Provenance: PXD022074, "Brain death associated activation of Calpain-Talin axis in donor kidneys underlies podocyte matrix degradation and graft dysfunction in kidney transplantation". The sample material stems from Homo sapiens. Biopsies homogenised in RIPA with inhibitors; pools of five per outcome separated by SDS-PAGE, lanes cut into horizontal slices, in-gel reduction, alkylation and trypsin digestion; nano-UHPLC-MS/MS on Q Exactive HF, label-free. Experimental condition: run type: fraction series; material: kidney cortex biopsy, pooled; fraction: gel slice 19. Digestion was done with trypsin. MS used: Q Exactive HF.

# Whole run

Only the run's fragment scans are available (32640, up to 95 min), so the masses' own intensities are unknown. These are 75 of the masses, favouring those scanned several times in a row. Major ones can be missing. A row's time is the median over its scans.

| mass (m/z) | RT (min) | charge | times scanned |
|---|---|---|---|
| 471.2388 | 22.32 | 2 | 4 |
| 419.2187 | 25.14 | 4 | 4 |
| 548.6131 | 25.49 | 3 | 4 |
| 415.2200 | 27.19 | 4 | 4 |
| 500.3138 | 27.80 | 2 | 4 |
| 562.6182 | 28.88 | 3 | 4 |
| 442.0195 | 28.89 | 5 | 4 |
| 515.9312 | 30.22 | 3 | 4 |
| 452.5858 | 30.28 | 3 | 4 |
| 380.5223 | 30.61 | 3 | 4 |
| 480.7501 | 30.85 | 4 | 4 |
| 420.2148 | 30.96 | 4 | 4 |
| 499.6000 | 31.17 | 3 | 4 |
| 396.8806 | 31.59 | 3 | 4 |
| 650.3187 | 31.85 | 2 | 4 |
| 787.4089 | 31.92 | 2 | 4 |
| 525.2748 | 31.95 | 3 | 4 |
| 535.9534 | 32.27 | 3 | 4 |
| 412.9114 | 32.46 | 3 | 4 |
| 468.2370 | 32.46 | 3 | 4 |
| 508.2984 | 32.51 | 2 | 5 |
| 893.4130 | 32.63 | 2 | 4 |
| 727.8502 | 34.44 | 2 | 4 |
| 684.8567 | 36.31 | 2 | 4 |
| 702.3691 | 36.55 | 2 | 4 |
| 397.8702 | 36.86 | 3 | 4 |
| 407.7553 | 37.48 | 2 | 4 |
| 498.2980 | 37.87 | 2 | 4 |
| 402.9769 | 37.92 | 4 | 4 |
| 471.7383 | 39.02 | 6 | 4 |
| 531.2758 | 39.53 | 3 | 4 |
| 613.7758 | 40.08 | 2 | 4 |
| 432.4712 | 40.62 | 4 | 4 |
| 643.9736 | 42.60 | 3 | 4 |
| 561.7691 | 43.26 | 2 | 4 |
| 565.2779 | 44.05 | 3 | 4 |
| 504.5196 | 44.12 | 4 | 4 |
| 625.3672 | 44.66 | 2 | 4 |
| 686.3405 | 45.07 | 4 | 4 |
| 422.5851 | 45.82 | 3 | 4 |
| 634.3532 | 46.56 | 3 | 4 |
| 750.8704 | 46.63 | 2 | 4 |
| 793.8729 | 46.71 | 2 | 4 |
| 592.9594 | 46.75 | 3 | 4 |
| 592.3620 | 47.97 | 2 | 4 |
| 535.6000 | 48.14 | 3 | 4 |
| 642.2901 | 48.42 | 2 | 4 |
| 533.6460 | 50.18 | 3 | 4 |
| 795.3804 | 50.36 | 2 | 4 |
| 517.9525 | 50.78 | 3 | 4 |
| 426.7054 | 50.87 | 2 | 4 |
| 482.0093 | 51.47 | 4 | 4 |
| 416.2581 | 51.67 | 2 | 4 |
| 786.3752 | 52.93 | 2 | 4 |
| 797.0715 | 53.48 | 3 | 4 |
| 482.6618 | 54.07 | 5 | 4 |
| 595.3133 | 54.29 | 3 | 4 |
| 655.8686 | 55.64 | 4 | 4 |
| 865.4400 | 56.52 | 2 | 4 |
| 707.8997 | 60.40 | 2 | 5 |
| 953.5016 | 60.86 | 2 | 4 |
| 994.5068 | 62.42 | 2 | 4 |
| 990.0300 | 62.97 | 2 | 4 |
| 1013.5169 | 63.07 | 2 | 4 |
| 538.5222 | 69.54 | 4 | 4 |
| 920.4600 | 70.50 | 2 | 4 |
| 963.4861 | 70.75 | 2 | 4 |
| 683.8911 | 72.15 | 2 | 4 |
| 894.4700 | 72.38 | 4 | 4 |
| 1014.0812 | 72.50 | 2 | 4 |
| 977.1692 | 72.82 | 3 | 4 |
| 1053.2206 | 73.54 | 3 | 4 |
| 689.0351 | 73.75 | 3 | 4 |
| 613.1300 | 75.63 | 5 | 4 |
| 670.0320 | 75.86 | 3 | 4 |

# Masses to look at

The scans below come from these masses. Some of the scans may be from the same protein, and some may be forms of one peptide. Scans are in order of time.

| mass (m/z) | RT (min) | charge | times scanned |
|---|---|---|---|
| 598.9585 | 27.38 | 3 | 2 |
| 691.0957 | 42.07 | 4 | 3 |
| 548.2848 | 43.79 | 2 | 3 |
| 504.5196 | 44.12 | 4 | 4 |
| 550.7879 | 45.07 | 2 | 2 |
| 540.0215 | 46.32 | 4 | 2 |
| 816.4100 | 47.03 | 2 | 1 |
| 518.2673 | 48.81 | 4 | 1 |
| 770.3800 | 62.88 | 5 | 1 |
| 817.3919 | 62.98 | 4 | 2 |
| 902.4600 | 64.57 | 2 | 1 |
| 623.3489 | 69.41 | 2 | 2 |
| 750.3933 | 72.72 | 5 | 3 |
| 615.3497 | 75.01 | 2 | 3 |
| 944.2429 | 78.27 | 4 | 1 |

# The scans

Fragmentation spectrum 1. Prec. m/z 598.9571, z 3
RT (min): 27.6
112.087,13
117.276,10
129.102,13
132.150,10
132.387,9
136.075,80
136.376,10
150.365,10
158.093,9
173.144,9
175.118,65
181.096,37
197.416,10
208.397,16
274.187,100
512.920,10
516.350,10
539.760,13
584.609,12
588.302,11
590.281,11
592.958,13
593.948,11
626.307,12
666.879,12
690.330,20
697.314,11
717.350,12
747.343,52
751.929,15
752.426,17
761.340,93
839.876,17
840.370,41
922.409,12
Candidates:
1. VC(cam)REFTEREQGEVR	0.90
Protein: Ubiquitin carboxyl-terminal hydrolase isozyme L1 (UCHL1, P09936)
Marked peaks: 175.118 [y1] | 274.187 [y2] | 588.302 [y5] | 717.350 [y6] | 690.330 [y11^2] | 922.409 [b7] | 539.760 [b8^2] | 761.340 [b12^2] | 158.093 [y1-NH3] | 839.876 [y13-NH3^2] | 592.958 [precursor-H2O^3] | 112.087 [imm. R-NH3]

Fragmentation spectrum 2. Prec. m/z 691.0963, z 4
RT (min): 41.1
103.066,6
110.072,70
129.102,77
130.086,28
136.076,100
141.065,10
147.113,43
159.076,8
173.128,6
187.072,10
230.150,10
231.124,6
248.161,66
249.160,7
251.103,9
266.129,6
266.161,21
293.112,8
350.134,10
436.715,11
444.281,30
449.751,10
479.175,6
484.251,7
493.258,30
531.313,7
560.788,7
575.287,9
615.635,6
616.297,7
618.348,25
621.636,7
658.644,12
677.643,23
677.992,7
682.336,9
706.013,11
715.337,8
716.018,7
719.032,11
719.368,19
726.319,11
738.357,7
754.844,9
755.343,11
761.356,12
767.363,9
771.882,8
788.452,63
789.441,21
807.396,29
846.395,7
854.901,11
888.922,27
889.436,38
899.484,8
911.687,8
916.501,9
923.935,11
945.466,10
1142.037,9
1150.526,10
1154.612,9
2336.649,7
Candidates: none found

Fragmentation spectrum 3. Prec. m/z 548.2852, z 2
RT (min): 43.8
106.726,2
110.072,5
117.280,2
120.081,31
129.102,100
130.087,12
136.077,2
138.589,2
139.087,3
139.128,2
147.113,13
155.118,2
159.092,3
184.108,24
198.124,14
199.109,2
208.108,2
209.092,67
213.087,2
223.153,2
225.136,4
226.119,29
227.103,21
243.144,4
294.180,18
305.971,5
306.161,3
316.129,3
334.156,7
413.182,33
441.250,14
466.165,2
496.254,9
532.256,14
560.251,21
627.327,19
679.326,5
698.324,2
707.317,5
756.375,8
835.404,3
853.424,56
Candidates:
1. NKPEWFFK	0.99
Protein: Glutathione S-transferase omega-1 (GSTO1, P78417)
Marked peaks: 147.113 [y1] | 294.180 [y2] | 441.250 [y3] | 627.327 [y4] | 756.375 [y5] | 853.424 [y6] | 243.144 [b2] | 129.102 [y1-H2O] | 130.087 [y1-NH3] | 835.404 [y6-H2O] | 225.136 [b2-H2O] | 226.119 [b2-NH3] | 413.182 [int(PEW)] | 560.251 [int(PEWF)] | 707.317 [int(PEWFF)] | 120.081 [imm. F] | 159.092 [imm. W]

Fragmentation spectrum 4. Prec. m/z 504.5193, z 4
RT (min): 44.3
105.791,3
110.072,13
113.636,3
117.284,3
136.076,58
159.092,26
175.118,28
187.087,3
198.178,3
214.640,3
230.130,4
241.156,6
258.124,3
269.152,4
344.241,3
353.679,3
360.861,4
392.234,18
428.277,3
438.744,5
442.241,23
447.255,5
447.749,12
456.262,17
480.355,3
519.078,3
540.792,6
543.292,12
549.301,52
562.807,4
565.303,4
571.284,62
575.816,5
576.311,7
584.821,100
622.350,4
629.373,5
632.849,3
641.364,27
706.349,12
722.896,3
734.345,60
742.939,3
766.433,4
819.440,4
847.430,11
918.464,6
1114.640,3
Candidates:
1. ARVDEYLAWQHTTLRR	0.99
Protein: Glutathione S-transferase theta-1 (GSTT1, P30711)
Marked peaks: 175.118 [y1] | 392.234 [y6^2] | 456.262 [y7^2] | 549.301 [y8^2] | 584.821 [y9^2] | 641.364 [y10^2] | 722.896 [y11^2] | 442.241 [b4] | 571.284 [b5] | 734.345 [b6] | 847.430 [b7] | 918.464 [b8] | 629.373 [y5-NH3] | 766.433 [y6-NH3] | 447.255 [y7-H2O^2] | 447.749 [y7-NH3^2] | 540.792 [y8-NH3^2] | 575.816 [y9-H2O^2] | 576.311 [y9-NH3^2] | 632.849 [y10-NH3^2] | 543.292 [a5] | 706.349 [a6] | 819.440 [a7] | 230.130 [int(AW-CO)] | 258.124 [int(AW)] | 110.072 [imm. H] | 136.076 [imm. Y] | 159.092 [imm. W]

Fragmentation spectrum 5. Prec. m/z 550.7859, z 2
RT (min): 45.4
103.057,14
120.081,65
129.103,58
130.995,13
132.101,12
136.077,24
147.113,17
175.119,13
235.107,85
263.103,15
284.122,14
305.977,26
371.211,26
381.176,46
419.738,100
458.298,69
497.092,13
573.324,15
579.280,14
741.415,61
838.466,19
Candidates:
1. DFPPADPTIK	0.99
Protein: Glutathione S-transferase theta-1 (GSTT1, P30711)
Marked peaks: 147.113 [y1] | 458.298 [y4] | 573.324 [y5] | 741.415 [y7] | 371.211 [y7^2] | 838.466 [y8] | 419.738 [y8^2] | 263.103 [b2] | 129.103 [y1-H2O] | 235.107 [a2] | 284.122 [int(PAD)] | 381.176 [int(PPAD)] | 579.280 [int(PPADPT)] | 120.081 [imm. F]

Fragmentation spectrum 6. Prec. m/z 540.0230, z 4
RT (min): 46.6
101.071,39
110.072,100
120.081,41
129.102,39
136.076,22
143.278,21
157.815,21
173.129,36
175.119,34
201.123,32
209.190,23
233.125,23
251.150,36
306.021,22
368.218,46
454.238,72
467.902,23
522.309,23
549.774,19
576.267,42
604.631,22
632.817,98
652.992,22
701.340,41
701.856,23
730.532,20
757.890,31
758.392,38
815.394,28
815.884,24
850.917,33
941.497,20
Candidates:
1. LSGAQADLHIEDGDSIRFGR	0.99
Protein: Persulfide dioxygenase ETHE1, mitochondrial (ETHE1, O95571)
Marked peaks: 175.119 [y1] | 368.218 [y6^2] | 454.238 [y8^2] | 576.267 [y10^2] | 632.817 [y11^2] | 701.340 [y12^2] | 467.902 [y12^3] | 757.890 [y13^2] | 815.394 [y14^2] | 850.917 [y15^2] | 652.992 [y18^3] | 201.123 [b2] | 173.129 [a2] | 251.150 [int(LH)] | 101.071 [imm. Q] | 110.072 [imm. H] | 120.081 [imm. F] | 758.392 [y13^2 iso1]

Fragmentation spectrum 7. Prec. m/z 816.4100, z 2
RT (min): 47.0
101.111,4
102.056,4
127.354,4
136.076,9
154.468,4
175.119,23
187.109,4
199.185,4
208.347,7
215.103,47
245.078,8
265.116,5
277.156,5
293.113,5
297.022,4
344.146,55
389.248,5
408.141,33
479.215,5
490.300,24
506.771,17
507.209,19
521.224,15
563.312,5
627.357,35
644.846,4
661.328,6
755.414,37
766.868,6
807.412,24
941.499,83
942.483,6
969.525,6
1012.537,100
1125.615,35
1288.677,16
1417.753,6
Candidates:
1. VDEYLAWQHTTLR	0.99
Protein: Glutathione S-transferase theta-1 (GSTT1, P30711)
Marked peaks: 175.119 [y1] | 389.248 [y3] | 490.300 [y4] | 627.357 [y5] | 755.414 [y6] | 941.499 [y7] | 1012.537 [y8] | 506.771 [y8^2] | 1125.615 [y9] | 563.312 [y9^2] | 1288.677 [y10] | 644.846 [y10^2] | 215.103 [b2] | 344.146 [b3] | 507.209 [b4] | 187.109 [a2] | 479.215 [a4] | 807.412 [precursor-H2O^2] | 245.078 [int(DE)] | 265.116 [int(EY-CO)] | 277.156 [int(YL)] | 293.113 [int(EY)] | 408.141 [int(DEY)] | 521.224 [int(DEYL)] | 102.056 [imm. E] | 136.076 [imm. Y]

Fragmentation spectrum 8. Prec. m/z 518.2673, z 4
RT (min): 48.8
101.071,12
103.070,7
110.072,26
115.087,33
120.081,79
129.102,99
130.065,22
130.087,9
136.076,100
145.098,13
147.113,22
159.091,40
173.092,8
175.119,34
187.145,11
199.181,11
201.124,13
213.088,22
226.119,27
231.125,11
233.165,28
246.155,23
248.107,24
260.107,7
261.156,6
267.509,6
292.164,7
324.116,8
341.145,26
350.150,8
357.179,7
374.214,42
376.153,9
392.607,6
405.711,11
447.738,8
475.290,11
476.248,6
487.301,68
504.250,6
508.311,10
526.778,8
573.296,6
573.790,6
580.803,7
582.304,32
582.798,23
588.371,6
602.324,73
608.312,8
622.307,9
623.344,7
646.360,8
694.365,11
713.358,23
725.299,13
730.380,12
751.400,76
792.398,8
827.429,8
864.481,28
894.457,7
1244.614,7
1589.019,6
Candidates:
1. KYKVPDYWYPQDLQAR	0.99
Protein: Glutathione S-transferase theta-1 (GSTT1, P30711)
Marked peaks: 175.119 [y1] | 246.155 [y2] | 374.214 [y3] | 487.301 [y4] | 602.324 [y5] | 730.380 [y6] | 827.429 [y7] | 292.164 [b2] | 894.457 [b7] | 447.738 [b7^2] | 622.307 [b9^2] | 713.358 [y6-NH3] | 357.179 [y6-NH3^2] | 405.711 [y7-NH3^2] | 341.145 [int(PQD)] | 101.071 [imm. Q] | 136.076 [imm. Y] | 159.091 [imm. W]

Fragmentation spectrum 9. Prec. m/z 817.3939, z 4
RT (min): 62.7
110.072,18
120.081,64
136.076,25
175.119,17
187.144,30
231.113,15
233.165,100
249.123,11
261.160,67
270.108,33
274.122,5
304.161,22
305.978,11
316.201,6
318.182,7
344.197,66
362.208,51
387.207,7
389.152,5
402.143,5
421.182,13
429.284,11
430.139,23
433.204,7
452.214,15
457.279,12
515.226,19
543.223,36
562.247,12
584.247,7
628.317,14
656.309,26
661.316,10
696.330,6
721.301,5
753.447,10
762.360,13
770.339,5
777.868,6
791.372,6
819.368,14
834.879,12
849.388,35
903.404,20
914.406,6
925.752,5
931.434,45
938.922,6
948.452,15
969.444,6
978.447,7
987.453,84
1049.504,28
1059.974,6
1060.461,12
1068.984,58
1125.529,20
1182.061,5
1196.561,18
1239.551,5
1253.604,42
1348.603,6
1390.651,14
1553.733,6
Candidates:
1. IFTLPGDC(cam)LIYPAHDYHGFTVSTVEEER	0.99
Protein: Persulfide dioxygenase ETHE1, mitochondrial (ETHE1, O95571)
Marked peaks: 175.119 [y1] | 304.161 [y2] | 433.204 [y3] | 562.247 [y4] | 661.316 [y5] | 762.360 [y6] | 849.388 [y7] | 948.452 [y8] | 1049.504 [y9] | 1196.561 [y10] | 1253.604 [y11] | 1390.651 [y12] | 1553.733 [y13] | 834.879 [y14^2] | 903.404 [y15^2] | 938.922 [y16^2] | 987.453 [y17^2] | 1068.984 [y18^2] | 1125.529 [y19^2] | 1182.061 [y20^2] | 931.434 [y24^3] | 261.160 [b2] | 362.208 [b3] | 978.447 [y17-H2O^2] | 1059.974 [y18-H2O^2] | 1060.461 [y18-NH3^2] | 344.197 [b3-H2O] | 457.279 [b4-H2O] | 233.165 [a2] | 231.113 [int(FT-H2O)] | 249.123 [int(FT)] | 270.108 [int(PGD)] | 274.122 [int(C(cam)L)] | 387.207 [int(C(cam)LI)] | 389.152 [int(DC(cam)L)] | 421.182 [int(PAHD)] | 430.139 [int(PGDC(cam))] | 543.223 [int(PGDC(cam)L)] | 584.247 [int(PAHDY)] | 656.309 [int(PGDC(cam)LI)] | 721.301 [int(PAHDYH)] | 110.072 [imm. H] | 120.081 [imm. F] | 136.076 [imm. Y]

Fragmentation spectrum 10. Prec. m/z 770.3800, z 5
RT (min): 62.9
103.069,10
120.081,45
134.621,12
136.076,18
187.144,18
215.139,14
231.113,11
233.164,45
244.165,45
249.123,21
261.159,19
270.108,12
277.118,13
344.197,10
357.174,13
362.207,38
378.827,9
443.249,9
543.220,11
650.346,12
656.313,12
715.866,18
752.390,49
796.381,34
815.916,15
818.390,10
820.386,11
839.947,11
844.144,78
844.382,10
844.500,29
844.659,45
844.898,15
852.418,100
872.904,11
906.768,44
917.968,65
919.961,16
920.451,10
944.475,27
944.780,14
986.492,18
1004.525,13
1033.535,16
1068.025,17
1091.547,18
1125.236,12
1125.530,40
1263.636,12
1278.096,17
Compared with scan 9, the neutral mass is about 581.32 Da heavier. Recurring here: that scan's b2 and b3. Shifted by that mass, divided by the ion's charge: scan 9's y14^2 to 1125.530 (y19^2 here), y17^2 to 1278.096 (y22^2 here).
Candidates:
1. IFTLPGDC(cam)LIYPAHDYHGFTVSTVEEERTLNPR	0.90
Protein: Persulfide dioxygenase ETHE1, mitochondrial (ETHE1, O95571)
Marked peaks: 443.249 [y7^2] | 715.866 [y12^2] | 815.916 [y14^2] | 917.968 [y16^2] | 986.492 [y17^2] | 1068.025 [y18^2] | 1125.530 [y19^2] | 796.381 [y20^3] | 1278.096 [y22^2] | 852.418 [y22^3] | 906.768 [y23^3] | 944.475 [y24^3] | 261.159 [b2] | 362.207 [b3] | 344.197 [b3-H2O] | 233.164 [a2] | 187.144 [int(TL-CO)] | 215.139 [int(TL)] | 231.113 [int(FT-H2O)] | 249.123 [int(FT)] | 270.108 [int(PGD)] | 543.220 [int(PGDC(cam)L)] | 120.081 [imm. F] | 136.076 [imm. Y]

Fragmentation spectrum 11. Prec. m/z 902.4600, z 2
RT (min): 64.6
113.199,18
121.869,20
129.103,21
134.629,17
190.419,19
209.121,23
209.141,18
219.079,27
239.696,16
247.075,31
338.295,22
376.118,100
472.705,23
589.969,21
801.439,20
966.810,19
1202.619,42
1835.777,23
Candidates:
1. DMELLSNSLAAYAHIR	0.90
Protein: Protein eva-1 homolog B (EVA1B, Q9NVM1)
Marked peaks: 801.439 [y7] | 1202.619 [y11] | 247.075 [b2] | 376.118 [b3] | 219.079 [a2]

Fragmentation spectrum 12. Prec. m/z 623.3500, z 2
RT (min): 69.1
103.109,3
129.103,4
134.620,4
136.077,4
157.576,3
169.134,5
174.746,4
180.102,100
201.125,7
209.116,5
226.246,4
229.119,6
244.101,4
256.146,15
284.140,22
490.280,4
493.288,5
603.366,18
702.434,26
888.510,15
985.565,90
Candidates:
1. LM(ox)PWVLAMIR	0.90
Protein: Glutathione S-transferase theta-1 (GSTT1, P30711)
Marked peaks: 490.280 [y4] | 603.366 [y5] | 702.434 [y6] | 888.510 [y7] | 985.565 [y8] | 493.288 [y8^2] | 256.146 [int(PW-CO)] | 284.140 [int(PW)]

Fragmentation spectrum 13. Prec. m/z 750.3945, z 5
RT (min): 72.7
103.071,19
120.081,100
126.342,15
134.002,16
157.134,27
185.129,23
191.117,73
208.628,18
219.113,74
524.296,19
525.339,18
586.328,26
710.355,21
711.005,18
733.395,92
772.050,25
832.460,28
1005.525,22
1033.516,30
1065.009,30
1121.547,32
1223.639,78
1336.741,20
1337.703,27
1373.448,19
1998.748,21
Candidates:
1. AFLTGPHISLADLVAITELM(ox)HPVGAGC(cam)QVFEGRPK	0.60
2. anything else	0.40
Protein: Glutathione S-transferase theta-1 (GSTT1, P30711), if the peptide is right
Marked peaks: 586.328 [y5] | 733.395 [y6] | 832.460 [y7] | 1065.009 [y19^2] | 710.355 [y19^3] | 1121.547 [y20^2] | 219.113 [b2] | 1223.639 [b12] | 1336.741 [b13] | 191.117 [a2] | 157.134 [int(LA-CO)] | 185.129 [int(LA)] | 120.081 [imm. F]

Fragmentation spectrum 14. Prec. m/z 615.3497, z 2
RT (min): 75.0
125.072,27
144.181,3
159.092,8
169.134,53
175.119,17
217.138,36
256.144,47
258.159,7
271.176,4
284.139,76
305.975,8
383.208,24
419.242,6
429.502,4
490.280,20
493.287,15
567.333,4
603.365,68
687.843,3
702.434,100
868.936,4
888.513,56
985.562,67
Against scan 12, this peptide measures about 16.00 Da lighter. Shared peaks include scan 12's y4, y5, y6, y7, y8 and y8^2.
Candidates:
1. LMPWVLAMIR	0.99
Protein: Glutathione S-transferase theta-1 (GSTT1, P30711)
Marked peaks: 175.119 [y1] | 419.242 [y3] | 490.280 [y4] | 603.365 [y5] | 702.434 [y6] | 888.513 [y7] | 985.562 [y8] | 493.287 [y8^2] | 271.176 [y2-NH3] | 217.138 [a2] | 256.144 [int(PW-CO)] | 284.139 [int(PW)] | 383.208 [int(PWV)] | 567.333 [int(PWVLA)] | 159.092 [imm. W]

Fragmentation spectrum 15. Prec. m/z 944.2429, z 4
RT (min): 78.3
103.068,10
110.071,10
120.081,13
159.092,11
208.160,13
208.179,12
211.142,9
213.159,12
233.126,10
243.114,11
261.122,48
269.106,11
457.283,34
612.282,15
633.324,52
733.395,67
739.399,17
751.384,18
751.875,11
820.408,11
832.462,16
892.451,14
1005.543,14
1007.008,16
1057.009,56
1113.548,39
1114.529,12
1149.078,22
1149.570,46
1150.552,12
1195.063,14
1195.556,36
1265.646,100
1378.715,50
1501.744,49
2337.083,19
Candidates: none found

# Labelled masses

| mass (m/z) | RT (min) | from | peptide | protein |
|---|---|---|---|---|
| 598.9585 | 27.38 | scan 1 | VC(cam)REFTEREQGEVR | UCHL1 |
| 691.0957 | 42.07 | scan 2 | unknown | - |
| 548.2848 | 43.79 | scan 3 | NKPEWFFK | GSTO1 |
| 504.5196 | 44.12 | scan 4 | ARVDEYLAWQHTTLRR | GSTT1 |
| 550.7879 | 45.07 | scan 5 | DFPPADPTIK | GSTT1 |
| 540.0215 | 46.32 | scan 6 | LSGAQADLHIEDGDSIRFGR | ETHE1 |
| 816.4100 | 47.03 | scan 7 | VDEYLAWQHTTLR | GSTT1 |
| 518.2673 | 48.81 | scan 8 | KYKVPDYWYPQDLQAR | GSTT1 |
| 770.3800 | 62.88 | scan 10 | IFTLPGDC(cam)LIYPAHDYHGFTVSTVEEERTLNPR | ETHE1 |
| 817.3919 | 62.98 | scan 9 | IFTLPGDC(cam)LIYPAHDYHGFTVSTVEEER | ETHE1 |
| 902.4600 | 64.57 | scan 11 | DMELLSNSLAAYAHIR | EVA1B |
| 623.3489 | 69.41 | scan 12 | LM(ox)PWVLAMIR | GSTT1 |
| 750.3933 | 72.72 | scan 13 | AFLTGPHISLADLVAITELM(ox)HPVGAGC(cam)QVFEGRPK (uncertain) | GSTT1, if the peptide is right |
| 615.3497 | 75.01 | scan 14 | LMPWVLAMIR | GSTT1 |
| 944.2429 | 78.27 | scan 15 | unknown | - |

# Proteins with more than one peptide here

- Scans 4, 5, 7, 8, 12 and 14: 5 peptides of Glutathione S-transferase theta-1 (GSTT1, P30711). These scans cover residues 77-108, 219-228 and 231-240 of its 240 residues. Scan 13 may belong here too.
- Scans 6, 9 and 10: 3 peptides of Persulfide dioxygenase ETHE1, mitochondrial (ETHE1, O95571). These scans cover residues 105-124 and 182-214 of its 254 residues.